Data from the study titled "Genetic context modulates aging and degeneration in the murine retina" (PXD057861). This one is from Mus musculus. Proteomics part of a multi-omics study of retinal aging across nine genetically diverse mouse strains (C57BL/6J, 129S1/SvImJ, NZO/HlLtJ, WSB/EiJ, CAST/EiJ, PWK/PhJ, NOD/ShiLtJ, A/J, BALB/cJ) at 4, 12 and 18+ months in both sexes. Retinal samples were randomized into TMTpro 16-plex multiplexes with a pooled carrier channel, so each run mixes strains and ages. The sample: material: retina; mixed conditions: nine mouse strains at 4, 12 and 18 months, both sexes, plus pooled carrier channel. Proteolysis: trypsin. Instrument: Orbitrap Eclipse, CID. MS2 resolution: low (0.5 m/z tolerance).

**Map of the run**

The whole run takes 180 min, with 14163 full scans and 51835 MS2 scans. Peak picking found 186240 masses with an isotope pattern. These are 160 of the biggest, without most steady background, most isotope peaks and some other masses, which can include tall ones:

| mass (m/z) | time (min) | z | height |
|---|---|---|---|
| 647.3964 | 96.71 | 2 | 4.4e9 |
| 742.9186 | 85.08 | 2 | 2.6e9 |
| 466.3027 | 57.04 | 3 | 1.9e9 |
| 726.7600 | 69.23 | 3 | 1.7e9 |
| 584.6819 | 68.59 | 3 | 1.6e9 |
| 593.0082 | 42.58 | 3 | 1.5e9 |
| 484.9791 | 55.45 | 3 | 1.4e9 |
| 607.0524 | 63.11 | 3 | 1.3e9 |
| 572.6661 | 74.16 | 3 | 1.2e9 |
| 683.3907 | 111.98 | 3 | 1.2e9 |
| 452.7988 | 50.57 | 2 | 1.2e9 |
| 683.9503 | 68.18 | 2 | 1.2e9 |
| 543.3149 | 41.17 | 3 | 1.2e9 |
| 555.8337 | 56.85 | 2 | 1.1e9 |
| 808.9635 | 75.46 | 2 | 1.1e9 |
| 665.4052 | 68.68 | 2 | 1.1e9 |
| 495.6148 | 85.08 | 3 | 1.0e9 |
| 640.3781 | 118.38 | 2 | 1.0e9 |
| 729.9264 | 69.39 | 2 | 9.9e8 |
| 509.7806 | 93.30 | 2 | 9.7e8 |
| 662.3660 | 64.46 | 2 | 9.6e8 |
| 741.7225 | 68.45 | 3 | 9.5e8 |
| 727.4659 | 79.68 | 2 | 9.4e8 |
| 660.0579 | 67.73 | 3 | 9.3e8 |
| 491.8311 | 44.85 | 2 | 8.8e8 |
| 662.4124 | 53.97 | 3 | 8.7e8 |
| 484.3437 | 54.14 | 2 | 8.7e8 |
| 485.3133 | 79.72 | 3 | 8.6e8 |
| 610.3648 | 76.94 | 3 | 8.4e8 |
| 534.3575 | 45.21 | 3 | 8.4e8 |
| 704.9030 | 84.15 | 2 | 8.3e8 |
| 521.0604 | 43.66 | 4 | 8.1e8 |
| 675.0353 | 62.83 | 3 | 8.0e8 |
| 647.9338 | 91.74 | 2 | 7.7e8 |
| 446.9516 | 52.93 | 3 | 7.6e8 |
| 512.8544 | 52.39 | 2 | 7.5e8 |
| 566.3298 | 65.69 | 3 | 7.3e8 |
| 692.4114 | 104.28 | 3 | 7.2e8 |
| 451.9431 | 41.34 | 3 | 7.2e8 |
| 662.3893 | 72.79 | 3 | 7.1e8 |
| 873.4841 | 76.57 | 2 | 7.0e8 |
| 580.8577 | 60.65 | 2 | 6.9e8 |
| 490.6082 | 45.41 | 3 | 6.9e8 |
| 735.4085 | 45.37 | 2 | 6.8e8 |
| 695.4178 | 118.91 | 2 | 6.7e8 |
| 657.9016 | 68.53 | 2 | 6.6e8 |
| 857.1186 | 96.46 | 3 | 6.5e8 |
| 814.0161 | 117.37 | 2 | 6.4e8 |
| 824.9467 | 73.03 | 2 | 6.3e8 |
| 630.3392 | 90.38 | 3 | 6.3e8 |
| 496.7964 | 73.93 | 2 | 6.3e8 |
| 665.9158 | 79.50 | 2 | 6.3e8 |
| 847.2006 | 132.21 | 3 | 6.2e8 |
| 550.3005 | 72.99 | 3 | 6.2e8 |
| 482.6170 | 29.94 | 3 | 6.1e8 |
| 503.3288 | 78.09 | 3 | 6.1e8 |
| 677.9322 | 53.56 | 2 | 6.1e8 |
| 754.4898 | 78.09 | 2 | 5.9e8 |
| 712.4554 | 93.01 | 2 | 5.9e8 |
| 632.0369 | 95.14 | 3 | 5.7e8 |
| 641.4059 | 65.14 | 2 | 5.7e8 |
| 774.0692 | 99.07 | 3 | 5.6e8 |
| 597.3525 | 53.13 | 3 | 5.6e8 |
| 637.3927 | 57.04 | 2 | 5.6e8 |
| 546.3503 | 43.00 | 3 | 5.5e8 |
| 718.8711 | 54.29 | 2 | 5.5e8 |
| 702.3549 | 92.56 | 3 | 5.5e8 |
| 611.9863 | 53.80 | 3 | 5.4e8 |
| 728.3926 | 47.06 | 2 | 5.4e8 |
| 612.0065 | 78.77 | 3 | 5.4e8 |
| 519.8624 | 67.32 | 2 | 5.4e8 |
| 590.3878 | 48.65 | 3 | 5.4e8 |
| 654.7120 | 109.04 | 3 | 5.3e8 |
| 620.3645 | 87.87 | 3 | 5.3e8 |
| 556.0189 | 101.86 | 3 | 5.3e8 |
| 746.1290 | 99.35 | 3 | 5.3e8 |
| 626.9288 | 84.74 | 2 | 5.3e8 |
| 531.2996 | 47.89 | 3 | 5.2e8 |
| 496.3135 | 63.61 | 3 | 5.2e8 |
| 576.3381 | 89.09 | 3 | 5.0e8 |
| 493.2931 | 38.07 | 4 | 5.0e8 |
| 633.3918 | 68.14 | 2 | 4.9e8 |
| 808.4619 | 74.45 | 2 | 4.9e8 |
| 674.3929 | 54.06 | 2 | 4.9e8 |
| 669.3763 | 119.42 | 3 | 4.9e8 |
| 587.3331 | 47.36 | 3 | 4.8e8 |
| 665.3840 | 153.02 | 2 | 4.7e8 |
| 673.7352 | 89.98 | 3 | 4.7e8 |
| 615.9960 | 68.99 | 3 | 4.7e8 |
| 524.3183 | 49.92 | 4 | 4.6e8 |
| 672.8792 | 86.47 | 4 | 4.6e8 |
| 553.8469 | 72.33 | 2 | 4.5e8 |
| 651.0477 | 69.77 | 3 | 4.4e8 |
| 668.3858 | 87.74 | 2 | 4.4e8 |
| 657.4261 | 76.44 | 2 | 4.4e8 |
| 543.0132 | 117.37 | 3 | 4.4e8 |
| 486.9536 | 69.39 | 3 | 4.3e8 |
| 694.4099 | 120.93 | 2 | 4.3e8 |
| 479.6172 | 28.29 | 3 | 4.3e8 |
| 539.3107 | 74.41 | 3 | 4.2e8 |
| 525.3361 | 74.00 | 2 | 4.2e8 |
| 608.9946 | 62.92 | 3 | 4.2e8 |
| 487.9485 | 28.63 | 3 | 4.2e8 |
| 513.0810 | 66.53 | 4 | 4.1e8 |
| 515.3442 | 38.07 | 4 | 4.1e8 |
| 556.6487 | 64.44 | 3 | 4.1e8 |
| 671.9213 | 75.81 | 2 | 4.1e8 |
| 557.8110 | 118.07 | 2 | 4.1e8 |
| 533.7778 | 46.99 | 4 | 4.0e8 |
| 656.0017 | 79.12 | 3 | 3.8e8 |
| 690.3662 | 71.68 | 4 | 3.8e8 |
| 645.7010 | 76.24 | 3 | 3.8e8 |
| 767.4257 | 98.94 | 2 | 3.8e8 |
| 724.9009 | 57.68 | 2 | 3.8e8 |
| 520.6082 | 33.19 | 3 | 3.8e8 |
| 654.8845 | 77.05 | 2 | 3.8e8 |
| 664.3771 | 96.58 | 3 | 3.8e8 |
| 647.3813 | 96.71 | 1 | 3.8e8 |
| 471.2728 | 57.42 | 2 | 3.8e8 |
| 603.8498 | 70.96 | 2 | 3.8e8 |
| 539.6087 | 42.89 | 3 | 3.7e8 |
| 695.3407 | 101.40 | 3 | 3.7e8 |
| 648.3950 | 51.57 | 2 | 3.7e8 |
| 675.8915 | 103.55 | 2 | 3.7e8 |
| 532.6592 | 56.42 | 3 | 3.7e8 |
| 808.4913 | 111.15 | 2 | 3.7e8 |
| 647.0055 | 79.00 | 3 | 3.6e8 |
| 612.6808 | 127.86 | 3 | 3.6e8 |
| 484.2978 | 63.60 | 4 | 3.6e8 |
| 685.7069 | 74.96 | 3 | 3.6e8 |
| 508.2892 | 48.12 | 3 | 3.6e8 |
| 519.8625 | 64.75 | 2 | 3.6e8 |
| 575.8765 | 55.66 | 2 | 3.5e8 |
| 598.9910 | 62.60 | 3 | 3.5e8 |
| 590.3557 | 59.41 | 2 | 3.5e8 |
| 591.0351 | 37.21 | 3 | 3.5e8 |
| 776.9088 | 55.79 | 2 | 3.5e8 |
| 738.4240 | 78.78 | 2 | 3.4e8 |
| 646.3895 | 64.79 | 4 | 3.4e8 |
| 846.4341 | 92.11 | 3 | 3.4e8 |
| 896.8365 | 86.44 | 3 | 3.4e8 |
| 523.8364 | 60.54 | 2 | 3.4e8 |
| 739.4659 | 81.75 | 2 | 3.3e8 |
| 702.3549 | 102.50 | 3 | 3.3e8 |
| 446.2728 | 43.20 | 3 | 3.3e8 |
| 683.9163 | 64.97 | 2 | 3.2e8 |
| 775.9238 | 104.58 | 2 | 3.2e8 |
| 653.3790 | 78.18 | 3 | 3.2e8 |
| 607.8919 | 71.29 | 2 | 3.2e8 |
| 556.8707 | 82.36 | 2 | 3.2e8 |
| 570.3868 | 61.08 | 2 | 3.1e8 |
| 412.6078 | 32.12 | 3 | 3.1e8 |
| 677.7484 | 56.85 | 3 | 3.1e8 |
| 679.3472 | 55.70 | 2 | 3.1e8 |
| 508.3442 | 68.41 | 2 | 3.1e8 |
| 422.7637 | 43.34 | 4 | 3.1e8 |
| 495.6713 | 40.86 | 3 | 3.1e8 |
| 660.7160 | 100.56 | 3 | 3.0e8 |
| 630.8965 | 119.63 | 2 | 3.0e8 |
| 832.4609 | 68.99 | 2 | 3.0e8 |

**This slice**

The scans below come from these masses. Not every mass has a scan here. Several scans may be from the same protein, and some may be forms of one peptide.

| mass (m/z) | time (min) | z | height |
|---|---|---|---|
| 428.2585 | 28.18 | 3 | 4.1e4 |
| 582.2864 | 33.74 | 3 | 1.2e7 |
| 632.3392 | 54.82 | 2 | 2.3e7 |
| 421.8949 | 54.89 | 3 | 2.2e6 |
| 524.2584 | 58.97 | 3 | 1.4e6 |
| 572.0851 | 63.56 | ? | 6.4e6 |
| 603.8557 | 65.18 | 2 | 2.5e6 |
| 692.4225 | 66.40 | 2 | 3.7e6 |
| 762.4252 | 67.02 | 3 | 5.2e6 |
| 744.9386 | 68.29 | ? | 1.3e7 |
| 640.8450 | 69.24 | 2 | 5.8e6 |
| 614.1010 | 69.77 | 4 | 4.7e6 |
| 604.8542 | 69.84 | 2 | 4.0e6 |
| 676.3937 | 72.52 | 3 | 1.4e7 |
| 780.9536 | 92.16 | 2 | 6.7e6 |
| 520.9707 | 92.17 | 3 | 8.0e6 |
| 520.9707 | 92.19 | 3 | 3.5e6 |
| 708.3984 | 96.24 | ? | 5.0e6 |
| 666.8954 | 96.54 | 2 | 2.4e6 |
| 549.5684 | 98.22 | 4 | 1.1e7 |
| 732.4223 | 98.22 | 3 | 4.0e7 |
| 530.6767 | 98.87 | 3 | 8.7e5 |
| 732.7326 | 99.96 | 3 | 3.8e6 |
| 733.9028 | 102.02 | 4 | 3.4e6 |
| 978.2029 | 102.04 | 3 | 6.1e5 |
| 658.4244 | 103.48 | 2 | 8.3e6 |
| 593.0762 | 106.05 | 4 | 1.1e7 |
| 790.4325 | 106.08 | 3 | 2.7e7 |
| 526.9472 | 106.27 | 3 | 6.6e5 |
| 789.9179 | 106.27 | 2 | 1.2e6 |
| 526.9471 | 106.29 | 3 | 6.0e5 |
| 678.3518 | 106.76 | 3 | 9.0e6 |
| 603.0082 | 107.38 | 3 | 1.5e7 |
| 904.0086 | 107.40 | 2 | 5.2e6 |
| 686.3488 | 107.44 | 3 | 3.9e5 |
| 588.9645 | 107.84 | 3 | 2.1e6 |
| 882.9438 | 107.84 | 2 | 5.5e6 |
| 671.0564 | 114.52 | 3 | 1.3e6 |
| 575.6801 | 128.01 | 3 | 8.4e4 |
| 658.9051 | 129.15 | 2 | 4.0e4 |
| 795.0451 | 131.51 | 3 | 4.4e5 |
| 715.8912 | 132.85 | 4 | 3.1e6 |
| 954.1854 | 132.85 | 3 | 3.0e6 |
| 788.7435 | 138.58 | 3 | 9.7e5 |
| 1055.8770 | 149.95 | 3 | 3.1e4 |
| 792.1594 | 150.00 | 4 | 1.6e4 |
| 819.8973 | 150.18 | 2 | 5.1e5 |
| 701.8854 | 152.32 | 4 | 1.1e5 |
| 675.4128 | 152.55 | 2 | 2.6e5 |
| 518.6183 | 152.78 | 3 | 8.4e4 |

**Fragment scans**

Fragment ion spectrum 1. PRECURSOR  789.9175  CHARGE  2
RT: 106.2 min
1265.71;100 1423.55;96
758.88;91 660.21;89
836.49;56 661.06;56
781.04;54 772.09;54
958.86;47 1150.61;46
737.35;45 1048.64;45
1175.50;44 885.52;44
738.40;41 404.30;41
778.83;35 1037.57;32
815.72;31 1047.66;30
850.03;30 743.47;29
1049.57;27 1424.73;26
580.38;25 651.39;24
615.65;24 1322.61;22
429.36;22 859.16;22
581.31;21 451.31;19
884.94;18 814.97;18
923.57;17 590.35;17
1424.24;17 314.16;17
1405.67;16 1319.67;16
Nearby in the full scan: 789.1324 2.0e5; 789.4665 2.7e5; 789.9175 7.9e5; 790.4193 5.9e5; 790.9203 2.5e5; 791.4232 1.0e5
Candidate sequences:
1. [+304.2071]-VWFVSNIDGTH | 99%
Assignments: 314.16 [y3 +GTH]; 429.36 [y4 +D]; 743.47 [y7 +SNI]; 1175.50 [y10 +WFV]; 404.30 [b1 +[+304.2071]-V]; 590.35 [b2 +W]; 737.35 [b3 +F]; 836.49 [b4 +V]; 923.57 [b5 +S]; 1037.57 [b6 +N]; 1150.61 [b7 +I]; 1265.71 [b8 +D]; 1322.61 [b9 +G]; 1405.67 [b10-H2O]; 781.04 [precursor-H2O++]

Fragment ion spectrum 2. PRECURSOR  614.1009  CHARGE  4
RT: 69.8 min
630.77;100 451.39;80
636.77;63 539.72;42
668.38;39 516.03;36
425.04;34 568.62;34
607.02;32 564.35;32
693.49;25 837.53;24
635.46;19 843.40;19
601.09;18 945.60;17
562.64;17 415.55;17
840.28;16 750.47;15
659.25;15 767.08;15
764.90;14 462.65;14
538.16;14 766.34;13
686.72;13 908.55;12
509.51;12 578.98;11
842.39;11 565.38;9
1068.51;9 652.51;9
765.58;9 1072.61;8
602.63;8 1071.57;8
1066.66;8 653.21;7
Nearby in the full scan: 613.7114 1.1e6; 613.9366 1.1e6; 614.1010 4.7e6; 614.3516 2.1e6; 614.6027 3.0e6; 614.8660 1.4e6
Candidate sequences:
1. [+304.2071]-DK[+304.2071]PWHIC[+57.0215]ASDAIK[+304.2071] | 99%
Assignments: 451.39 [y1 +K[+304.2071]]; 564.35 [y2 +I]; 635.46 [y3 +A]; 750.47 [y4 +D]; 837.53 [y5 +S]; 908.55 [y6 +A]; 1068.51 [y7 +C[+57.0215]]; 636.77 [b5++]; 693.49 [b6++ +I]; 516.03 [b7+++ +C[+57.0215]]; 539.72 [b8+++ +A]; 607.02 [b10+++ +SD]; 945.60 [b11++ +A]; 630.77 [b11+++]; 668.38 [b12+++ +I]; 568.62 [b4++ or b9+++]; 565.38 [y2 isotope]

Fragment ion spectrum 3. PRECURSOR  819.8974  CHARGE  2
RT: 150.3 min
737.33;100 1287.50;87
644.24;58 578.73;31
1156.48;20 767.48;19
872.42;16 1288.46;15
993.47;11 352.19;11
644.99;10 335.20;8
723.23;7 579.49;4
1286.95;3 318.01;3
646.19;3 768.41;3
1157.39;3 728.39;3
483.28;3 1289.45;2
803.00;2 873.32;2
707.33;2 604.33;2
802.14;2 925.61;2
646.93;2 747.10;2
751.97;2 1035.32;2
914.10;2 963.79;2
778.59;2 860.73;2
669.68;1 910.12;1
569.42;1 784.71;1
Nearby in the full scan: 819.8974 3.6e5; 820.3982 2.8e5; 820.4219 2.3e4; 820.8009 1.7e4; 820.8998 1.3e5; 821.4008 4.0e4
Candidate sequences:
1. [+304.2071]-LADYPEYMWF | 99%
Assignments: 352.19 [y2 +WF]; 483.28 [y3 +M]; 872.42 [y6 +PEY]; 604.33 [b3 +[+304.2071]-LAD]; 767.48 [b4 +Y]; 993.47 [b6 +PE]; 1156.48 [b7 +Y]; 1287.50 [b8 +M]; 335.20 [y2-NH3]; 768.41 [b4 isotope]; 873.32 [y6 isotope]; 1157.39 [b7 isotope]; 1288.46 [b8 isotope]

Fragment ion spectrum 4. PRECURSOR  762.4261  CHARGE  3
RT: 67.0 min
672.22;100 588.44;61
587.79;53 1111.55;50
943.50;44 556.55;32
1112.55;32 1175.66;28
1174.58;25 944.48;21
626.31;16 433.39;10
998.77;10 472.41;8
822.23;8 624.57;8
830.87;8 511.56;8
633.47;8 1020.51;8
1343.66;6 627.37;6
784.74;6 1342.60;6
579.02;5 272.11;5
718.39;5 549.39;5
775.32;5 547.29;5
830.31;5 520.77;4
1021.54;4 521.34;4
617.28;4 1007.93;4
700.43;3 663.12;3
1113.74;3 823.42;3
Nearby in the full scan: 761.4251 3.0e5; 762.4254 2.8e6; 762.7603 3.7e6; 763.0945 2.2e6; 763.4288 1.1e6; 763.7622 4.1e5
Candidate sequences:
1. [+304.2071]-GAPSTGPAPAPGPTPVPASVPR | 90%
Assignments: 272.11 [y2 +PR]; 626.31 [y6]; 1020.51 [y10]; 1174.58 [y12 +PG]; 587.79 [y12++]; 1342.60 [y14 +PA]; 672.22 [y14++]; 433.39 [b2 +[+304.2071]-GA]; 617.28 [b4 +PS]; 718.39 [b5 +T]; 775.32 [b6 +G]; 943.50 [b8 +PA]; 472.41 [b8++]; 520.77 [b9++ +P]; 1111.55 [b10 +A]; 633.47 [b12++ +PG]; 830.87 [b16++]; 700.43 [b5-H2O]; 624.57 [b12-H2O++]; 998.77 [b20-H2O++]; 822.23 [y8 or b16-NH3++]; 627.37 [y6 isotope]; 944.48 [b8 isotope]; 1021.54 [y10 isotope]; 1112.55 [b10 isotope]

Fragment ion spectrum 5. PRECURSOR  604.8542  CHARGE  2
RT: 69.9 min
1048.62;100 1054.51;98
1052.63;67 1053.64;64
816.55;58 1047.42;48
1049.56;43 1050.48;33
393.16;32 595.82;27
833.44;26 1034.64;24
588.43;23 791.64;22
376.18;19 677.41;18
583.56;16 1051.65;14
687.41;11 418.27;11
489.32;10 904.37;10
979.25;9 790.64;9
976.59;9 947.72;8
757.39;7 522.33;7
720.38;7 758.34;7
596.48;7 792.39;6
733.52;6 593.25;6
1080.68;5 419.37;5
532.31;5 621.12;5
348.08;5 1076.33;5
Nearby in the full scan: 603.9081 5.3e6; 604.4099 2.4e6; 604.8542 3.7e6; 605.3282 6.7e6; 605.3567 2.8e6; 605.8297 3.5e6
Candidate sequences:
1. [+304.2071]-ALVVEMSR | 99%
Assignments: 393.16 [y3 +MSR]; 522.33 [y4 +E]; 720.38 [y6 +VV]; 833.44 [y7 +L]; 489.32 [b2 +[+304.2071]-AL]; 588.43 [b3 +V]; 687.41 [b4 +V]; 816.55 [b5 +E]; 947.72 [b6 +M]; 1034.64 [b7 +S]; 376.18 [b1 or y3-NH3]; 595.82 [precursor-H2O++]

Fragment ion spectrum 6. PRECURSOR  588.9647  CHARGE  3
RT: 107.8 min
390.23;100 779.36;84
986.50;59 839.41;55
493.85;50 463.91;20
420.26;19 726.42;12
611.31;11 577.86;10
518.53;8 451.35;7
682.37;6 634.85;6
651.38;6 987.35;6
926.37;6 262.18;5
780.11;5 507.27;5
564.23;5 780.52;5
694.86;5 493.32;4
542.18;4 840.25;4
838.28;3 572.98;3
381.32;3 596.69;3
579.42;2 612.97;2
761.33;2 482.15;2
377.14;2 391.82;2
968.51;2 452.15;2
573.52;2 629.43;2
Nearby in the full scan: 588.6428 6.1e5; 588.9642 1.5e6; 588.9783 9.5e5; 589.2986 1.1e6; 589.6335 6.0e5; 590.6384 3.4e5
Candidate sequences:
1. [+304.2071]-YEELFPAFSDSR | 99%
Assignments: 262.18 [y2 +SR]; 377.14 [y3 +D]; 611.31 [y5 +FS]; 682.37 [y6 +A]; 779.36 [y7 +P]; 390.23 [y7++]; 926.37 [y8 +F]; 463.91 [y8++]; 726.42 [b3 +[+304.2071]-YEE]; 839.41 [b4 +L]; 420.26 [b4++]; 986.50 [b5 +F]; 493.85 [b5++]; 577.86 [b7++ +PA]; 651.38 [b8++ +F]; 694.86 [b9++ +S]; 761.33 [y7-H2O]; 381.32 [y7-H2O++]; 840.25 [b4 isotope]; 987.35 [b5 isotope]

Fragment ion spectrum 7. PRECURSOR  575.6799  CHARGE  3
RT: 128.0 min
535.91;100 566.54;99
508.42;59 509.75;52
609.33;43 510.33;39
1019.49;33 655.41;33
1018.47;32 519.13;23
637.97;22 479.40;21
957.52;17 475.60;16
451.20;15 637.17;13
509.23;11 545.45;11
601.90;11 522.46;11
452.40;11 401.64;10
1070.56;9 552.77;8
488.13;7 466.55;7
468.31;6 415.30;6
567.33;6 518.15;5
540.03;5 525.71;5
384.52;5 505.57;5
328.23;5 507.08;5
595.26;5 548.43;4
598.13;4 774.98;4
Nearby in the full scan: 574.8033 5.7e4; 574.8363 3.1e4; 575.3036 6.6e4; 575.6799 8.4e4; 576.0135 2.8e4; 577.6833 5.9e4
Candidate sequences:
1. [+304.2071]-YTLFQIFGK[+304.2071] | 99%
Assignments: 451.20 [y1 +K[+304.2071]]; 508.42 [y2 +G]; 655.41 [y3 +F]; 328.23 [y3++]; 522.46 [y6++ +FQI]; 468.31 [b1 +[+304.2071]-Y]; 415.30 [b4++ +TLF]; 957.52 [b5 +Q]; 479.40 [b5++]; 1070.56 [b6 +I]; 535.91 [b6++]; 609.33 [b7++ +F]; 637.97 [b8++ +G]; 509.23 [y2 isotope]

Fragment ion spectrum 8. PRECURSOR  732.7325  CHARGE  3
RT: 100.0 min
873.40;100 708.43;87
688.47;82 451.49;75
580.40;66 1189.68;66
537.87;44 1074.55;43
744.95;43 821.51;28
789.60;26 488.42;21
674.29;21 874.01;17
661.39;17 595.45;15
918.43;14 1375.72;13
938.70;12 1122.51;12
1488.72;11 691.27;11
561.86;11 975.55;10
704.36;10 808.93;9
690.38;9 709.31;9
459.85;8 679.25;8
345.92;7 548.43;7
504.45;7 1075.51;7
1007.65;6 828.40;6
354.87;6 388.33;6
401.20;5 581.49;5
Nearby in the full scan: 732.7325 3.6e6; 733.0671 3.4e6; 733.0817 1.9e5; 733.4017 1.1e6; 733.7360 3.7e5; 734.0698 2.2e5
Candidate sequences:
1. [+304.2071]-GEGLQEGVDWLQEK[+304.2071] | 99%
Assignments: 451.49 [y1 +K[+304.2071]]; 580.40 [y2 +E]; 708.43 [y3 +Q]; 354.87 [y3++]; 821.51 [y4 +L]; 1007.65 [y5 +W]; 504.45 [y5++]; 1122.51 [y6 +D]; 561.86 [y6++]; 704.36 [y9++ +EGV]; 548.43 [b3 +[+304.2071]-GEG]; 661.39 [b4 +L]; 789.60 [b5 +Q]; 918.43 [b6 +E]; 459.85 [b6++]; 975.55 [b7 +G]; 488.42 [b7++]; 1074.55 [b8 +V]; 537.87 [b8++]; 1189.68 [b9 +D]; 595.45 [b9++]; 1375.72 [b10 +W]; 688.47 [b10++]; 1488.72 [b11 +L]; 744.95 [b11++]; 808.93 [b12++ +Q]; 873.40 [b13++ +E]; 690.38 [y3-H2O]; 679.25 [b10-H2O++]; 581.49 [y2 isotope]; 709.31 [y3 isotope]; 1075.51 [b8 isotope]

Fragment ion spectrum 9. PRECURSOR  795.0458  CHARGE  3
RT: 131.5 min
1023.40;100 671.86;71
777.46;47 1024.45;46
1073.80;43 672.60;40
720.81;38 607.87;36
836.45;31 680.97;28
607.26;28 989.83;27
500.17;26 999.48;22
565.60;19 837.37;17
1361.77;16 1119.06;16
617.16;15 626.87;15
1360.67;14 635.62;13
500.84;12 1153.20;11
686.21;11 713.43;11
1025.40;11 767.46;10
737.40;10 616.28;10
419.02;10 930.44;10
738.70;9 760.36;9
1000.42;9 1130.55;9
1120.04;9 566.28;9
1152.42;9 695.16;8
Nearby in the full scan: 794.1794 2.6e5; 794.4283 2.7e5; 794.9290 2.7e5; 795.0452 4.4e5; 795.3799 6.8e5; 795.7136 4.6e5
Candidate sequences:
1. [+304.2071]-GFEVVYMTEPIDEYC[+57.0215]VQ | 90%
Assignments: 1023.40 [y8]; 1152.42 [y9 +E]; 737.40 [b4]; 836.45 [b5 +V]; 999.48 [b6 +Y]; 1130.55 [b7 +M]; 616.28 [b8++ +T]; 1360.67 [b9 +E]; 680.97 [b9++]; 989.83 [b14++]; 1119.06 [b16++ +C[+57.0215]V]; 607.26 [b8-H2O++]; 671.86 [b9-H2O++]; 837.37 [b5 isotope]; 1000.42 [b6 isotope]; 1024.45 [y8 isotope]

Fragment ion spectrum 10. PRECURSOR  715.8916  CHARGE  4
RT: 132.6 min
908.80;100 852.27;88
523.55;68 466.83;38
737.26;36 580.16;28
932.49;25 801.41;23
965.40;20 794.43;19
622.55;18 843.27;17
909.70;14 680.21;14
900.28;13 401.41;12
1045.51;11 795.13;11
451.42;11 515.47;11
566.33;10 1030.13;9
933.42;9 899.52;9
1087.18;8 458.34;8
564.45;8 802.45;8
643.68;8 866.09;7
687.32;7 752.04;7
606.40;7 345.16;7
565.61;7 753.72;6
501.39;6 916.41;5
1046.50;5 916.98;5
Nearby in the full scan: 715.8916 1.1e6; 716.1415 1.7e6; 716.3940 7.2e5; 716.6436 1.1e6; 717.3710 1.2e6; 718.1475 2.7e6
Candidate sequences:
1. [+304.2071]-DGPLNMILDDGGDLTNLIHTK[+304.2071] | 99%
Assignments: 451.42 [y1 +K[+304.2071]]; 345.16 [y3++ +HT]; 458.34 [y5++ +LI]; 515.47 [y6++ +N]; 622.55 [y8++ +LT]; 680.21 [y9++ +D]; 737.26 [y11++ +GG]; 794.43 [y12++ +D]; 852.27 [y13++ +D]; 908.80 [y14++ +L]; 965.40 [y15++ +I]; 687.32 [b4]; 801.41 [b5 +N]; 401.41 [b5++]; 932.49 [b6 +M]; 1045.51 [b7 +I]; 523.55 [b7++]; 752.04 [b12++]; 866.09 [b14++ +DL]; 916.41 [b15++ +T]; 1030.13 [b17++ +NL]; 899.52 [y14-H2O++]; 466.83 [b6++ or y10-H2O+++]; 933.42 [b6 isotope]; 1046.50 [b7 isotope]

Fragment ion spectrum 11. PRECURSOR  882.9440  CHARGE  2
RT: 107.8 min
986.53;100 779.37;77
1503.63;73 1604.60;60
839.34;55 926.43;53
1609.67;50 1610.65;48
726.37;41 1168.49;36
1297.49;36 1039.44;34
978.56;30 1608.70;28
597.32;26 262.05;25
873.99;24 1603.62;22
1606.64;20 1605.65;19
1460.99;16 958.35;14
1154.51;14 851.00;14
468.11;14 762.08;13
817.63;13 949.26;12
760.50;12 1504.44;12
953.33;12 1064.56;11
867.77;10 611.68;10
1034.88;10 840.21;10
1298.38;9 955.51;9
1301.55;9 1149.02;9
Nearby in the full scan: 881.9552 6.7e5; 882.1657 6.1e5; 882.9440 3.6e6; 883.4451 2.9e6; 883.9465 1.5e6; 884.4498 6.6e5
The same neutral mass as scan 6, in a different charge state and at about the same time. The peaks in common include that scan's b3, b4, b5, y2, y7 and y8.
Candidate sequences:
1. [+304.2071]-YEELFPAFSDSR | 99%
Assignments: 262.05 [y2 +SR]; 779.37 [y7]; 926.43 [y8 +F]; 1039.44 [y9 +L]; 1168.49 [y10 +E]; 1297.49 [y11 +E]; 468.11 [b1 +[+304.2071]-Y]; 597.32 [b2 +E]; 726.37 [b3 +E]; 839.34 [b4 +L]; 986.53 [b5 +F]; 1154.51 [b7 +PA]; 1301.55 [b8 +F]; 1503.63 [b10 +SD]; 958.35 [a5]; 873.99 [precursor-H2O++]; 840.21 [b4 isotope]; 1298.38 [y11 isotope]; 1504.44 [b10 isotope]

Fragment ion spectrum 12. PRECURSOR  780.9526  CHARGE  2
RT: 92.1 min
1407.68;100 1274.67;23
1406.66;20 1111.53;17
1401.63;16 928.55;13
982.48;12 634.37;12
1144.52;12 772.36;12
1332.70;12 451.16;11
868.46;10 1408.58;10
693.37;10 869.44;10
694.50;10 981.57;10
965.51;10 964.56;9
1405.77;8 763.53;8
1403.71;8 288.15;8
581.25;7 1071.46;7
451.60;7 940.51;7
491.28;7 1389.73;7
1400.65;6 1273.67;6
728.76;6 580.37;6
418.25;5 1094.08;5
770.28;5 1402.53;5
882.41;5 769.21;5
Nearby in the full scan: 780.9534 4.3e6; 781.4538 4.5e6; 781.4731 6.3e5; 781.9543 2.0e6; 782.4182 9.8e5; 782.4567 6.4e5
Candidate sequences:
1. [+304.2071]-GEMFVLEK[+304.2071] | 90%
Assignments: 451.16 [y1 +K[+304.2071]]; 580.37 [y2 +E]; 693.37 [y3 +L]; 491.28 [b2 +[+304.2071]-GE]; 769.21 [b4 +MF]; 868.46 [b5 +V]; 981.57 [b6 +L]

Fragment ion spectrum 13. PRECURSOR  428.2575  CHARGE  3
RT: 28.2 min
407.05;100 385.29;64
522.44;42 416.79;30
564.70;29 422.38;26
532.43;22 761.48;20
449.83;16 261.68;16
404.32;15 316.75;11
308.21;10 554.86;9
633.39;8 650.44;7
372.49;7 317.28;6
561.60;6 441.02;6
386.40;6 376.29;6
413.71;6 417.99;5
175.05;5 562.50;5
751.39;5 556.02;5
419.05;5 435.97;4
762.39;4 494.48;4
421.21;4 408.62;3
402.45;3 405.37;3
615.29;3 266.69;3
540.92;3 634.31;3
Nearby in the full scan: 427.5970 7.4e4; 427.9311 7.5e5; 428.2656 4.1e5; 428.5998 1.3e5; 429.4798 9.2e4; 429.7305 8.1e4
Candidate sequences:
1. [+304.2071]-VQTQHPIR | 99%
Assignments: 385.29 [y3 +PIR]; 522.44 [y4 +H]; 261.68 [y4++]; 650.44 [y5 +Q]; 751.39 [y6 +T]; 404.32 [b1 +[+304.2071]-V]; 532.43 [b2 +Q]; 633.39 [b3 +T]; 761.48 [b4 +Q]; 449.83 [b5++ +H]; 554.86 [b7++ +PI]; 422.38 [precursor-H2O+++]; 386.40 [y3 isotope]; 405.37 [b1 isotope]; 634.31 [b3 isotope]; 762.39 [b4 isotope]

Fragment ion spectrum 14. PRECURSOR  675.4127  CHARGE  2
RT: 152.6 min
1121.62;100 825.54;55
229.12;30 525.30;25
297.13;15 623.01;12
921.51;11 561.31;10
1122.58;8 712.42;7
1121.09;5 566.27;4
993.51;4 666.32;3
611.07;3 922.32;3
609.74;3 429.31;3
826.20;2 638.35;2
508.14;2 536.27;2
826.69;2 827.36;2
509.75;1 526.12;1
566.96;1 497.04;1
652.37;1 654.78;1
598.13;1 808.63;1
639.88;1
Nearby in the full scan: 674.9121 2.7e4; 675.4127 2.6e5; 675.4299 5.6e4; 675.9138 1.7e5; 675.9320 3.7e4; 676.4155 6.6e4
Candidate sequences:
1. [+304.2071]-LFFLPAQPL | 99%
Assignments: 229.12 [y2 +PL]; 525.30 [y5 +PAQ]; 638.35 [y6 +L]; 712.42 [b3 +[+304.2071]-LFF]; 825.54 [b4 +L]; 993.51 [b6 +PA]; 1121.62 [b7 +Q]; 508.14 [y5-NH3]; 666.32 [precursor-H2O++]; 526.12 [y5 isotope]; 1122.58 [b7 isotope]

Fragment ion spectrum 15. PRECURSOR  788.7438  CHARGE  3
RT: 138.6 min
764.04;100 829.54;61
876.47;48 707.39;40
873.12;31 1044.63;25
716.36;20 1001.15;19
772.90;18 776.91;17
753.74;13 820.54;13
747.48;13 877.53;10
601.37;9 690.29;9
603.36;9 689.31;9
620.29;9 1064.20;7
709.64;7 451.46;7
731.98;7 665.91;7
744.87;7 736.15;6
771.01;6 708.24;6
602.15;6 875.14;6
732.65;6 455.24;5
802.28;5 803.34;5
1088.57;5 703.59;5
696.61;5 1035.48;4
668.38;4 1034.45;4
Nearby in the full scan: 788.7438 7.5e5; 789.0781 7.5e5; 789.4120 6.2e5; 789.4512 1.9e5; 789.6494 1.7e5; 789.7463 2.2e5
Candidate sequences:
1. [+304.2071]-TIDIEPDIETLLSQQSGNS | 90%
Assignments: 620.29 [y6]; 707.39 [y7 +S]; 1034.45 [y10 +TLL]; 747.48 [b4]; 876.47 [b5 +E]; 1088.57 [b7 +PD]; 601.37 [b8++ +I]; 665.91 [b9++ +E]; 716.36 [b10++ +T]; 772.90 [b11++ +L]; 829.54 [b12++ +L]; 873.12 [b13++ +S]; 1001.15 [b15++ +QQ]; 1044.63 [b16++ +S]; 689.31 [y7-H2O]; 690.29 [y7-NH3]; 764.04 [b11-H2O++]; 1064.20 [b17-H2O++]; 820.54 [y8 or b12-H2O++]; 708.24 [y7 isotope]; 877.53 [b5 isotope]

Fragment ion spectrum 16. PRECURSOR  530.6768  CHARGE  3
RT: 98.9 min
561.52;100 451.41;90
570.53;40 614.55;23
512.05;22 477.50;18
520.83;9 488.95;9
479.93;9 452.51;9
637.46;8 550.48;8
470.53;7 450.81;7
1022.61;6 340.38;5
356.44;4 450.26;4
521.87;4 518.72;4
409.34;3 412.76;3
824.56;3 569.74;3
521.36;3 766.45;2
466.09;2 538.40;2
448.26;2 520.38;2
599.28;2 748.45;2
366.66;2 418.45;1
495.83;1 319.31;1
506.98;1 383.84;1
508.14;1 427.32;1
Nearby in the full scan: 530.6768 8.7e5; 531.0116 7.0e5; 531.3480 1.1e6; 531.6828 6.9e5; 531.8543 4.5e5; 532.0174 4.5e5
Candidate sequences:
1. [+304.2071]-LPVPLESVK[+304.2071] | 99%
Assignments: 451.41 [y1 +K[+304.2071]]; 550.48 [y2 +V]; 637.46 [y3 +S]; 766.45 [y4 +E]; 488.95 [y6++ +PL]; 538.40 [y7++ +V]; 614.55 [b3 +[+304.2071]-LPV]; 356.44 [b4++ +P]; 824.56 [b5 +L]; 412.76 [b5++]; 477.50 [b6++ +E]; 520.83 [b7++ +S]; 570.53 [b8++ +V]; 479.93 [y6-H2O++]; 1022.61 [b7-H2O]; 512.05 [b7-H2O++]; 561.52 [b8-H2O++]; 452.51 [y1 isotope]

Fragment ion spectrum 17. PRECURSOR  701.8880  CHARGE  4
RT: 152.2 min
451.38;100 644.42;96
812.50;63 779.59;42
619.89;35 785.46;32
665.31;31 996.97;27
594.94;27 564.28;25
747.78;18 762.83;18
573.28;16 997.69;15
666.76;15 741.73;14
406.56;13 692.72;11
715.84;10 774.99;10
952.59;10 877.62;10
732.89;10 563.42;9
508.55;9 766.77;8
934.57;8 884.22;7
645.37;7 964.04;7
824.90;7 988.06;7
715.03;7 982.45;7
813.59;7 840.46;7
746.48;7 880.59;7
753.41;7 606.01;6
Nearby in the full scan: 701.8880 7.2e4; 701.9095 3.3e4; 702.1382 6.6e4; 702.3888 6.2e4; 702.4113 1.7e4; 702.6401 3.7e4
Candidate sequences:
1. [+304.2071]-FSC[+57.0215]IPESMQPFDLLGITIK[+304.2071] | 90%
Assignments: 451.38 [y1 +K[+304.2071]]; 564.28 [y2 +I]; 665.31 [y3 +T]; 774.99 [y11++]; 840.46 [y12++ +M]; 884.22 [y13++ +S]; 996.97 [y15++ +PE]; 812.50 [b4]; 563.42 [b7++ +PES]; 692.72 [b9++ +MQ]; 741.73 [b10++ +P]; 988.06 [y15-H2O++]; 813.59 [b4 isotope]

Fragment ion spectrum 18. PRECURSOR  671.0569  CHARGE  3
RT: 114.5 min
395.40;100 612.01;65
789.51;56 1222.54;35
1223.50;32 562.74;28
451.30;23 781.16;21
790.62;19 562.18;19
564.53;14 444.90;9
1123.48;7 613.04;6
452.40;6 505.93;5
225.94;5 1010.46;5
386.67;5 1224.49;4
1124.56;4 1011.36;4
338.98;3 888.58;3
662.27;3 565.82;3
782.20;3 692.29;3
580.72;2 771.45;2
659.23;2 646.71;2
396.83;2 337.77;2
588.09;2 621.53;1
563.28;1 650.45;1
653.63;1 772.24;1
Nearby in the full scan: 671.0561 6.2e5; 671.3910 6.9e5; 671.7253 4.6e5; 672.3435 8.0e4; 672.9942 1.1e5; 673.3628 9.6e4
Candidate sequences:
1. [+304.2071]-FWNEEIVPQIK[+304.2071] | 99%
Assignments: 451.30 [y1 +K[+304.2071]]; 564.53 [y2 +I]; 692.29 [y3 +Q]; 789.51 [y4 +P]; 395.40 [y4++]; 888.58 [y5 +V]; 444.90 [y5++]; 565.82 [y7++ +EI]; 1010.46 [b5]; 505.93 [b5++]; 1123.48 [b6 +I]; 562.74 [b6++]; 1222.54 [b7 +V]; 612.01 [b7++]; 781.16 [b10++ +PQI]; 790.62 [y4 isotope]; 1011.36 [b5 isotope]; 1124.56 [b6 isotope]; 1223.50 [b7 isotope]

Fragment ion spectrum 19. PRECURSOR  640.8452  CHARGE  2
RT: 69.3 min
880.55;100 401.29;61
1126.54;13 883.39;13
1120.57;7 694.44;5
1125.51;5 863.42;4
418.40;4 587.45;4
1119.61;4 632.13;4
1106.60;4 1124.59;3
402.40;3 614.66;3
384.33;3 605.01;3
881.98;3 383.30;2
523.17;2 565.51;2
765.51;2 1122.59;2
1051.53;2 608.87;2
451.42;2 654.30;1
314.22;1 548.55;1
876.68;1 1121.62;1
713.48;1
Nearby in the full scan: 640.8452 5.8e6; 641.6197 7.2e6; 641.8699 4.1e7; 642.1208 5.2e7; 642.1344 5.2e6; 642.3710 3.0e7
Candidate sequences:
1. [+304.2071]-LFEADPER | 99%
Assignments: 401.29 [y3 +PER]; 587.45 [y5 +AD]; 863.42 [y7 +FE]; 418.40 [b1 +[+304.2071]-L]; 694.44 [b3 +FE]; 765.51 [b4 +A]; 880.55 [b5 +D]; 1106.60 [b7 +PE]; 383.30 [y3-H2O]; 384.33 [y3-NH3]; 632.13 [precursor-H2O++]; 402.40 [y3 isotope]

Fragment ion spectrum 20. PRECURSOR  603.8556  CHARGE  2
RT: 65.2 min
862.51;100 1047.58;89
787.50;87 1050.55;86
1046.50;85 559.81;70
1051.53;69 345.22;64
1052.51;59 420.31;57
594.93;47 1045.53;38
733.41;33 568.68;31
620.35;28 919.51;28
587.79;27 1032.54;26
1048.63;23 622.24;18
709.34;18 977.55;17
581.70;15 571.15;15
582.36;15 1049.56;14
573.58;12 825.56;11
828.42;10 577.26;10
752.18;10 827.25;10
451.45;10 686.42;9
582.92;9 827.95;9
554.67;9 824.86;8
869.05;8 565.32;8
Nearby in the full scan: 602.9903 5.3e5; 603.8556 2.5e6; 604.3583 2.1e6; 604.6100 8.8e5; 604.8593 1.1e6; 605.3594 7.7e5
Candidate sequences:
1. [+304.2071]-DTVIEGLR | 99%
Assignments: 345.22 [y3 +GLR]; 686.42 [y6 +VIE]; 787.50 [y7 +T]; 420.31 [b1 +[+304.2071]-D]; 620.35 [b3 +TV]; 733.41 [b4 +I]; 862.51 [b5 +E]; 919.51 [b6 +G]; 1032.54 [b7 +L]; 594.93 [precursor-H2O++]

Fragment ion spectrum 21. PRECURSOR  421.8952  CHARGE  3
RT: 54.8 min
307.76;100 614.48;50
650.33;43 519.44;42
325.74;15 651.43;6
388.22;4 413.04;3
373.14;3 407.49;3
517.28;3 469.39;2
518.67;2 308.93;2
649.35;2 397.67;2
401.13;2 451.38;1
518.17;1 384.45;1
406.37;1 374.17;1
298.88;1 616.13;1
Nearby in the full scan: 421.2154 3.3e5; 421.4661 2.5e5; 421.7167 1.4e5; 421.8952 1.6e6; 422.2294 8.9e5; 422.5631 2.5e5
Candidate sequences:
1. [+304.2071]-DVMPEVNR | 99%
Assignments: 388.22 [y3 +VNR]; 517.28 [y4 +E]; 614.48 [y5 +P]; 307.76 [y5++]; 373.14 [y6++ +M]; 519.44 [b2 +[+304.2071]-DV]; 650.33 [b3 +M]; 325.74 [b3++]; 651.43 [b3 isotope]

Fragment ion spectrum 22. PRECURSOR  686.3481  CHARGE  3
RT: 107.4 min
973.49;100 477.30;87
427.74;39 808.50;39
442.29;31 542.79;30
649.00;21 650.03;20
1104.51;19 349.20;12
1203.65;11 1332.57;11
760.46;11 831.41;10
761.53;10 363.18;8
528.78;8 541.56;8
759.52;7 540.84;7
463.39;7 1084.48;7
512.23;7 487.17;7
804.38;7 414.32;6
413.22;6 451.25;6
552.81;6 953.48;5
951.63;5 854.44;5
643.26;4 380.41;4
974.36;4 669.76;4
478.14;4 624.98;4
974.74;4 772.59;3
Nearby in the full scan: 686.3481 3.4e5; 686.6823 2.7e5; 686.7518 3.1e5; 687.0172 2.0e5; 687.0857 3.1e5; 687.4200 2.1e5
Candidate sequences:
1. [+304.2071]-HPWEVMPDLYFYR | 99%
Assignments: 973.49 [y7]; 487.17 [y7++]; 1104.51 [y8 +M]; 552.81 [y8++]; 1203.65 [y9 +V]; 1332.57 [y10 +E]; 808.50 [y12++ +PW]; 442.29 [b1 +[+304.2071]-H]; 363.18 [b3++ +PW]; 854.44 [b4 +E]; 427.74 [b4++]; 953.48 [b5 +V]; 477.30 [b5++]; 1084.48 [b6 +M]; 542.79 [b6++]; 649.00 [b8++ +PD]; 414.32 [a1]; 974.36 [y7 isotope]

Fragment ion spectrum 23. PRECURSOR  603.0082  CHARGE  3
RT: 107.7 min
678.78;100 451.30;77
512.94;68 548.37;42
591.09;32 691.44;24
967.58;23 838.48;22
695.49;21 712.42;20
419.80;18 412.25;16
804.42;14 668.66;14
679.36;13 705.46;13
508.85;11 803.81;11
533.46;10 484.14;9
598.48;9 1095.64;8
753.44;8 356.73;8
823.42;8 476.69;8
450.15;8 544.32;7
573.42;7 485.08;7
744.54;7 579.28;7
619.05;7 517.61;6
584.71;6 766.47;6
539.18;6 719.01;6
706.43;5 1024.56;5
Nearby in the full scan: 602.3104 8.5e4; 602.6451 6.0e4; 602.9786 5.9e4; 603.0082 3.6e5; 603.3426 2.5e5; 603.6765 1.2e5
Candidate sequences:
1. [+304.2071]-IC[+57.0215]LFEGANFK[+304.2071] | 99%
Assignments: 451.30 [y1 +K[+304.2071]]; 598.48 [y2 +F]; 712.42 [y3 +N]; 356.73 [y3++]; 695.49 [y9++]; 691.44 [b3 +[+304.2071]-IC[+57.0215]L]; 838.48 [b4 +F]; 419.80 [b4++]; 967.58 [b5 +E]; 484.14 [b5++]; 1024.56 [b6 +G]; 512.94 [b6++]; 1095.64 [b7 +A]; 548.37 [b7++]; 678.78 [b9++ +NF]; 766.47 [y4-NH3]

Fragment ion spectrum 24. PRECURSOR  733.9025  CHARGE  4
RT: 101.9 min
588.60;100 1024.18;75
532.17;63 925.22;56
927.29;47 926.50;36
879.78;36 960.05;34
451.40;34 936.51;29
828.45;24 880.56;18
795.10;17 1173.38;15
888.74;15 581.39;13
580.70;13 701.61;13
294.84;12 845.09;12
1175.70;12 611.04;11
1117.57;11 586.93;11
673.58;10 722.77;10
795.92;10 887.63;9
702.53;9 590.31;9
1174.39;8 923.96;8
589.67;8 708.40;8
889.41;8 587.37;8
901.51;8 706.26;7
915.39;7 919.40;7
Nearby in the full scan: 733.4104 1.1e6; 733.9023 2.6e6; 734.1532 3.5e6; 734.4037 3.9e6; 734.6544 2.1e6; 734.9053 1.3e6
Candidate sequences:
1. [+304.2071]-RFPLEDIPADETSAAQWLHK[+304.2071] | 99%
Assignments: 451.40 [y1 +K[+304.2071]]; 588.60 [y2 +H]; 294.84 [y2++]; 701.61 [y3 +L]; 887.63 [y4 +W]; 673.58 [y9++]; 879.78 [y13++]; 586.93 [y13+++]; 532.17 [b6++]; 1175.70 [b7 +I]; 845.09 [b12++]; 888.74 [b13++ +S]; 923.96 [b14++ +A]; 1173.38 [b18++]; 828.45 [b19+++ +H]; 927.29 [y14-H2O++]; 589.67 [y2 isotope]

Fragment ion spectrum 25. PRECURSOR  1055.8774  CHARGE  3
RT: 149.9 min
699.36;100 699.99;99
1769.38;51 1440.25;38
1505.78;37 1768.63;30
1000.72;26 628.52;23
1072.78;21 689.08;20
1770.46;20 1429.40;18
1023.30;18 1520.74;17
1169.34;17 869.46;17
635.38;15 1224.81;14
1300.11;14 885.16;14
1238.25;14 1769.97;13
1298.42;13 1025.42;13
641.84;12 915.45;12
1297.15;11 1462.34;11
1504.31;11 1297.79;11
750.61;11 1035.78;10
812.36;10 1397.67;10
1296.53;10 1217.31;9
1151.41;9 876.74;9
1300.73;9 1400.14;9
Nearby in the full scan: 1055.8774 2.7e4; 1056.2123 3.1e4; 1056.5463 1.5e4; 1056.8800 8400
Candidate sequences:
1. [+304.2071]-VK[+304.2071]EFGIDPQNMFEFWDWVGGR | 99%
Assignments: 689.08 [y6]; 1151.41 [y9 +EFW]; 1298.42 [y10 +F]; 1429.40 [y11 +M]; 1768.63 [y14 +PQN]; 885.16 [y14++]; 641.84 [b6++]; 1397.67 [b7 +D]; 699.36 [b7++]; 1072.78 [b13++]; 1296.53 [b16++ +FWD]

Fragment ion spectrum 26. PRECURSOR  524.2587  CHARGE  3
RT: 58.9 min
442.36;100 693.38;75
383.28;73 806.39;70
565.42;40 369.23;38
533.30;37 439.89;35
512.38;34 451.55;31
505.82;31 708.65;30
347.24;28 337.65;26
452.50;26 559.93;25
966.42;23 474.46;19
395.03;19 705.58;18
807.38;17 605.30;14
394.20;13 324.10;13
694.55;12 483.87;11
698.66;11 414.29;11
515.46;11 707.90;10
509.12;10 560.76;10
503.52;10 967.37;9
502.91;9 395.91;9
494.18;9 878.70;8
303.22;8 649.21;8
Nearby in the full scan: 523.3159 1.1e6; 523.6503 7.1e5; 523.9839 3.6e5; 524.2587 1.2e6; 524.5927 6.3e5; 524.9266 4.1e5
Candidate sequences:
1. [+304.2071]-HYC[+57.0215]LC[+57.0215]WATR | 99%
Assignments: 347.24 [y3 +ATR]; 533.30 [y4 +W]; 693.38 [y5 +C[+57.0215]]; 806.39 [y6 +L]; 966.42 [y7 +C[+57.0215]]; 483.87 [y7++]; 565.42 [y8++ +Y]; 442.36 [b1 +[+304.2071]-H]; 605.30 [b2 +Y]; 303.22 [b2++]; 383.28 [b3++ +C[+57.0215]]; 439.89 [b4++ +L]; 414.29 [a1]; 694.55 [y5 isotope]; 807.38 [y6 isotope]; 967.37 [y7 isotope]

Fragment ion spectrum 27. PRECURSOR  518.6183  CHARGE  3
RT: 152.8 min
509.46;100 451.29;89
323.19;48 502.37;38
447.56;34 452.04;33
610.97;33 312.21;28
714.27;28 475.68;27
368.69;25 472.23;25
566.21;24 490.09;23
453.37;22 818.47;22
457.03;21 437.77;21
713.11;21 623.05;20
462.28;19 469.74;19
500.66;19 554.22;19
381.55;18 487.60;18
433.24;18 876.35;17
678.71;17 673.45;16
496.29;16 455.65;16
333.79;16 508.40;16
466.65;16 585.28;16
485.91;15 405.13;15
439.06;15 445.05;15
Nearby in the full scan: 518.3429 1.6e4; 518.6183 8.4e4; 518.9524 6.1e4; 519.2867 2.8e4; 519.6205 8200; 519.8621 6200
Candidate sequences:
1. [+42.0106]-SGFLEELLGDK[+304.2071] | 99%
Assignments: 451.29 [y1 +K[+304.2071]]; 566.21 [y2 +D]; 312.21 [y3++ +G]; 490.09 [y6++ +ELL]; 554.22 [y7++ +E]; 610.97 [y8++ +L]; 713.11 [y10++ +GF]; 818.47 [b7]; 433.24 [y1-H2O]; 485.91 [b9-H2O++]

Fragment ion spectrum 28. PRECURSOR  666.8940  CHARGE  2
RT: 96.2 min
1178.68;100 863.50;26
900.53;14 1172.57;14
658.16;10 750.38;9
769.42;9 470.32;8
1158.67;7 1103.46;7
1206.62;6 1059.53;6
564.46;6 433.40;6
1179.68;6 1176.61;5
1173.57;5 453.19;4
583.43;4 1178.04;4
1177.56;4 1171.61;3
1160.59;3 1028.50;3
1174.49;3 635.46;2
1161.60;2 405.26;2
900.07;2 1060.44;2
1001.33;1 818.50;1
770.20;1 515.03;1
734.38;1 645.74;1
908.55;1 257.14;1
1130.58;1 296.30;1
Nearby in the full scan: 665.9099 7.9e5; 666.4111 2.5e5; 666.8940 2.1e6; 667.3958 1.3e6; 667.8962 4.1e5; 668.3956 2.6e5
Candidate sequences:
1. [+304.2071]-QMWLPVVR | 99%
Assignments: 470.32 [y4]; 583.43 [y5 +L]; 769.42 [y6 +W]; 900.53 [y7 +M]; 433.40 [b1 +[+304.2071]-Q]; 564.46 [b2 +M]; 750.38 [b3 +W]; 863.50 [b4 +L]; 1059.53 [b6 +PV]; 1158.67 [b7 +V]; 405.26 [a1]; 658.16 [precursor-H2O++]; 1060.44 [b6 isotope]

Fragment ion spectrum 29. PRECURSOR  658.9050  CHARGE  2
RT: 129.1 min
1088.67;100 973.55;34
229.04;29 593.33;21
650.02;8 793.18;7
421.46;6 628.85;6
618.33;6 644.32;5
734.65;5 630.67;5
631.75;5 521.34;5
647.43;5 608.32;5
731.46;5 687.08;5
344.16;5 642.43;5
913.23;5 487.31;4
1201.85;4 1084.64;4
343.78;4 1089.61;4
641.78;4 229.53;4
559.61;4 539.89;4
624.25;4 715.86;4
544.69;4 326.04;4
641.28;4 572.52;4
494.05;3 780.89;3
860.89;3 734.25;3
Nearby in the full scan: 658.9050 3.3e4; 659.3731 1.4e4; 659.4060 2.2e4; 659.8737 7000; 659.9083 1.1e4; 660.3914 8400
Candidate sequences:
1. [+304.2071]-VIITEIDPI | 99%
Assignments: 229.04 [y2 +PI]; 344.16 [y3 +D]; 731.46 [b4]; 973.55 [b6 +EI]; 1088.67 [b7 +D]; 593.33 [b8++ +P]; 326.04 [y3-H2O]; 650.02 [precursor-H2O++]; 1089.61 [b7 isotope]

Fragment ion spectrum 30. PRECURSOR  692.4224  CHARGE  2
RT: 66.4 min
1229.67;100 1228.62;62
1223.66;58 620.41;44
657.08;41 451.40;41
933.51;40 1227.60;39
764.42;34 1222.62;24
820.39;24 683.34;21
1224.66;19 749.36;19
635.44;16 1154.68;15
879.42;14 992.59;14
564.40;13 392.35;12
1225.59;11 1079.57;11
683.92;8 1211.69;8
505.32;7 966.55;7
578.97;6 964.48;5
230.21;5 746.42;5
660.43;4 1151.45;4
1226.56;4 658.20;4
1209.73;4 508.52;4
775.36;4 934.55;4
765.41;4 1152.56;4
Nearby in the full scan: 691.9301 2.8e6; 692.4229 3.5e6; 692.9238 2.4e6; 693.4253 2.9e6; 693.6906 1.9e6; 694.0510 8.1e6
Candidate sequences:
1. [+304.2071]-SLDEALK[+304.2071] | 50%
2. [+304.2071]-SLDEAIK[+304.2071] | 50%
Mass alone cannot separate the I and L versions.
Assignments, assuming the first: 451.40 [y1 +K[+304.2071]]; 564.40 [y2 +L]; 635.44 [y3 +A]; 764.42 [y4 +E]; 879.42 [y5 +D]; 992.59 [y6 +L]; 392.35 [b1 +[+304.2071]-S]; 505.32 [b2 +L]; 620.41 [b3 +D]; 749.36 [b4 +E]; 820.39 [b5 +A]; 933.51 [b6 +L]; 746.42 [y4-H2O]; 683.34 [precursor-H2O++]; 765.41 [y4 isotope]; 934.55 [b6 isotope]

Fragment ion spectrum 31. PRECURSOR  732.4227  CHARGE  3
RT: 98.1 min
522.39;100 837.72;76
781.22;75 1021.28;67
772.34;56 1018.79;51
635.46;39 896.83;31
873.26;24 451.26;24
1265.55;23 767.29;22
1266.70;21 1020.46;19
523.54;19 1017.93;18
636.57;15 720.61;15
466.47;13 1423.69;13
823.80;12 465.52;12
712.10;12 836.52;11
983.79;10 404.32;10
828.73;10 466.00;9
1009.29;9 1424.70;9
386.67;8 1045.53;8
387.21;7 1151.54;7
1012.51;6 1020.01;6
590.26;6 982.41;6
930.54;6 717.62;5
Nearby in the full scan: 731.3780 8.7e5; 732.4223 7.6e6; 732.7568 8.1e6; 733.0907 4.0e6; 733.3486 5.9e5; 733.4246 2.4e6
Relative to scan 1, the neutral mass is about 616.43 Da heavier. The peaks in common include that scan's b1, b2, b4 and b8. Shifted by that mass: scan 1's y3 to 930.54 (y6 here), y4 to 1045.53 (y7 here).
Candidate sequences:
1. [+304.2071]-VWFVSNIDGTHIAK[+304.2071] | 99%
Assignments: 451.26 [y1 +K[+304.2071]]; 522.39 [y2 +A]; 635.46 [y3 +I]; 772.34 [y4 +H]; 386.67 [y4++]; 930.54 [y6 +GT]; 466.00 [y6++]; 1045.53 [y7 +D]; 896.83 [y13++]; 404.32 [b1 +[+304.2071]-V]; 590.26 [b2 +W]; 836.52 [b4 +FV]; 1265.55 [b8]; 1423.69 [b10 +GT]; 781.22 [b11++ +H]; 837.72 [b12++ +I]; 1020.46 [b6-NH3]; 873.26 [b13++ or y5]; 636.57 [y3 isotope]; 1266.70 [b8 isotope]; 1424.70 [b10 isotope]

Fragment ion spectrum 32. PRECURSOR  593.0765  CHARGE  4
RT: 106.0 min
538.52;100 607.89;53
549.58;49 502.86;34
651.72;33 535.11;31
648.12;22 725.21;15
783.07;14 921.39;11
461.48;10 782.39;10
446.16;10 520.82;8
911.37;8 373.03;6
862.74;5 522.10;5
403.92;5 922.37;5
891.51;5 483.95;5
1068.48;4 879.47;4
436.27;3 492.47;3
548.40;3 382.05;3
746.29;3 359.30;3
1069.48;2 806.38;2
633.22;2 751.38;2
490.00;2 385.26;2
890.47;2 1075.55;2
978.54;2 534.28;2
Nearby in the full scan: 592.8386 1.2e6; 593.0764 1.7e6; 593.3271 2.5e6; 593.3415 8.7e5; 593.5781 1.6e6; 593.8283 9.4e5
Candidate sequences:
1. [+304.2071]-MIPC[+57.0215]DFLIPVQTQHPIR | 99%
Assignments: 385.26 [y3 +PIR]; 751.38 [y6 +TQH]; 879.47 [y7 +Q]; 978.54 [y8 +V]; 490.00 [y8++]; 1075.55 [y9 +P]; 538.52 [y9++]; 651.72 [y11++ +LI]; 725.21 [y12++ +F]; 782.39 [y13++ +D]; 911.37 [y15++ +PC[+57.0215]]; 607.89 [y15+++]; 436.27 [b1 +[+304.2071]-M]; 806.38 [b4 +IPC[+57.0215]]; 921.39 [b5 +D]; 461.48 [b5++]; 1068.48 [b6 +F]; 648.12 [b8++ +LI]; 922.37 [b5 isotope]; 1069.48 [b6 isotope]

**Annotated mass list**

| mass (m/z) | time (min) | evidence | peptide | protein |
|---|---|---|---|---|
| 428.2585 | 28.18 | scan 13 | [+304.2071]-VQTQHPIR | Gpi |
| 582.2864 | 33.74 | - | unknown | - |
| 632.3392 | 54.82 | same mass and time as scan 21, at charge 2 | [+304.2071]-DVMPEVNR | Gpi |
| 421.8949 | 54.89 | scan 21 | [+304.2071]-DVMPEVNR | Gpi |
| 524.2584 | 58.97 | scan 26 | [+304.2071]-HYC[+57.0215]LC[+57.0215]WATR | Lcmt1 |
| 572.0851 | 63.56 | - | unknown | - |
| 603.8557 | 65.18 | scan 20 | [+304.2071]-DTVIEGLR | Agpat3 |
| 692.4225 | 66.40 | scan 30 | [+304.2071]-SLDEALK[+304.2071] (I or L uncertain) | Usp9x (or a close relative) |
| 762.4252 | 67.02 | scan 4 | [+304.2071]-GAPSTGPAPAPGPTPVPASVPR | Crybb1 |
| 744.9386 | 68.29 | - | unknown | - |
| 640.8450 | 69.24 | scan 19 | [+304.2071]-LFEADPER | Gpi |
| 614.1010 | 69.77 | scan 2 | [+304.2071]-DK[+304.2071]PWHIC[+57.0215]ASDAIK[+304.2071] | Arl6 (or a close relative) |
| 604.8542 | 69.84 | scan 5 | [+304.2071]-ALVVEMSR | Rbm14 |
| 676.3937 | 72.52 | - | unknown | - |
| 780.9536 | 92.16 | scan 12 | [+304.2071]-GEMFVLEK[+304.2071] | Crybb1 |
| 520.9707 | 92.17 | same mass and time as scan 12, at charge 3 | [+304.2071]-GEMFVLEK[+304.2071] | Crybb1 |
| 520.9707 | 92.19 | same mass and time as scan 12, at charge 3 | [+304.2071]-GEMFVLEK[+304.2071] | Crybb1 |
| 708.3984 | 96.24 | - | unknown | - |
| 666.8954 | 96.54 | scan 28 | [+304.2071]-QMWLPVVR | Pgam1 |
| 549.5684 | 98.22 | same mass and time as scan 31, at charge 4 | [+304.2071]-VWFVSNIDGTHIAK[+304.2071] | Gpi |
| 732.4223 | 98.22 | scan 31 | [+304.2071]-VWFVSNIDGTHIAK[+304.2071] | Gpi |
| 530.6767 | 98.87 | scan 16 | [+304.2071]-LPVPLESVK[+304.2071] | Ranbp2 |
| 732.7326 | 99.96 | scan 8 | [+304.2071]-GEGLQEGVDWLQEK[+304.2071] | Arl6 |
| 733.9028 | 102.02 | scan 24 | [+304.2071]-RFPLEDIPADETSAAQWLHK[+304.2071] | Agpat3 |
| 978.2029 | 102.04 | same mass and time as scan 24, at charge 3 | [+304.2071]-RFPLEDIPADETSAAQWLHK[+304.2071] | Agpat3 |
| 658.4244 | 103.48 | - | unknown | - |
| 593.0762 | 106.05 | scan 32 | [+304.2071]-MIPC[+57.0215]DFLIPVQTQHPIR | Gpi |
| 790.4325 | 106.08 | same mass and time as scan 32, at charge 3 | [+304.2071]-MIPC[+57.0215]DFLIPVQTQHPIR | Gpi |
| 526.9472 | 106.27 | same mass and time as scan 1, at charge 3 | [+304.2071]-VWFVSNIDGTH | Gpi |
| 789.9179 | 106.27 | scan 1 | [+304.2071]-VWFVSNIDGTH | Gpi |
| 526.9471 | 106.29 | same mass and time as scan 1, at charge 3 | [+304.2071]-VWFVSNIDGTH | Gpi |
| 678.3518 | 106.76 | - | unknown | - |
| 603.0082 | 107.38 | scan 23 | [+304.2071]-IC[+57.0215]LFEGANFK[+304.2071] | Crybb1 |
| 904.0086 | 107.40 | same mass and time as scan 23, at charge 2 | [+304.2071]-IC[+57.0215]LFEGANFK[+304.2071] | Crybb1 |
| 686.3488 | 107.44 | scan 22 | [+304.2071]-HPWEVMPDLYFYR | Rpsa |
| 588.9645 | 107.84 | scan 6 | [+304.2071]-YEELFPAFSDSR | Napa |
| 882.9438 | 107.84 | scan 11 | [+304.2071]-YEELFPAFSDSR | Napa |
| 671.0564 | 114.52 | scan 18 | [+304.2071]-FWNEEIVPQIK[+304.2071] | Pgam1 |
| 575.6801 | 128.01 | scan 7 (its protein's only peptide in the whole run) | [+304.2071]-YTLFQIFGK[+304.2071] | Vwf (rests on one peptide) |
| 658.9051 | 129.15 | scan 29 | [+304.2071]-VIITEIDPI | Ahcy |
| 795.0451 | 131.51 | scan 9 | [+304.2071]-GFEVVYMTEPIDEYC[+57.0215]VQ | Hsp90ab1 |
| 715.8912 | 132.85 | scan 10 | [+304.2071]-DGPLNMILDDGGDLTNLIHTK[+304.2071] | Ahcy |
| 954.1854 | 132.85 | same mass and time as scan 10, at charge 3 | [+304.2071]-DGPLNMILDDGGDLTNLIHTK[+304.2071] | Ahcy |
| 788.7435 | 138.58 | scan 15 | [+304.2071]-TIDIEPDIETLLSQQSGNS | Gpx1 |
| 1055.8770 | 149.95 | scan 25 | [+304.2071]-VK[+304.2071]EFGIDPQNMFEFWDWVGGR | Gpi |
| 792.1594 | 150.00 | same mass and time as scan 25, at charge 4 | [+304.2071]-VK[+304.2071]EFGIDPQNMFEFWDWVGGR | Gpi |
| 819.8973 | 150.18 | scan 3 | [+304.2071]-LADYPEYMWF | Agpat3 |
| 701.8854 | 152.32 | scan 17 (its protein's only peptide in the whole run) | [+304.2071]-FSC[+57.0215]IPESMQPFDLLGITIK[+304.2071] | Mvb12b (rests on one peptide) |
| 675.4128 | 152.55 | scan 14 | [+304.2071]-LFFLPAQPL | Rad21 |
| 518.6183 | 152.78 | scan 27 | [+42.0106]-SGFLEELLGDK[+304.2071] | Nxn |

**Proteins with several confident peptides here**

- Scans 1, 13, 19, 21, 25, 31 and 32: 7 peptides of Glucose-6-phosphate isomerase (Gpi, P06745). These scans cover residues 29-36, 117-124, 181-194, 253-273 and 401-417 of its 558 residues.
- Scans 2 and 8: 2 peptides of Isoform 2 of ADP-ribosylation factor-like protein 6 (Arl6, O88848-2). These scans cover residues 154-180 of its 193 residues. 1 of the peptides could also come from a close relative.
- Scans 3, 20 and 24: 3 peptides of 1-acyl-sn-glycerol-3-phosphate acyltransferase gamma (Agpat3, Q9D517). These scans cover residues 153-160, 162-171 and 257-276 of its 376 residues.
- Scans 4, 12 and 23: 3 peptides of Beta-crystallin B1 (Crybb1, Q9WVJ5). These scans cover residues 23-44, 109-116 and 149-158 of its 250 residues.
- Scans 10 and 29: 2 peptides of Adenosylhomocysteinase (Ahcy, P50247). These scans cover residues 122-142 and 239-247 of its 432 residues.
- Scans 18 and 28: 2 peptides of Phosphoglycerate mutase 1 (Pgam1, Q9DBJ1). These scans cover residues 76-83 and 166-176 of its 254 residues.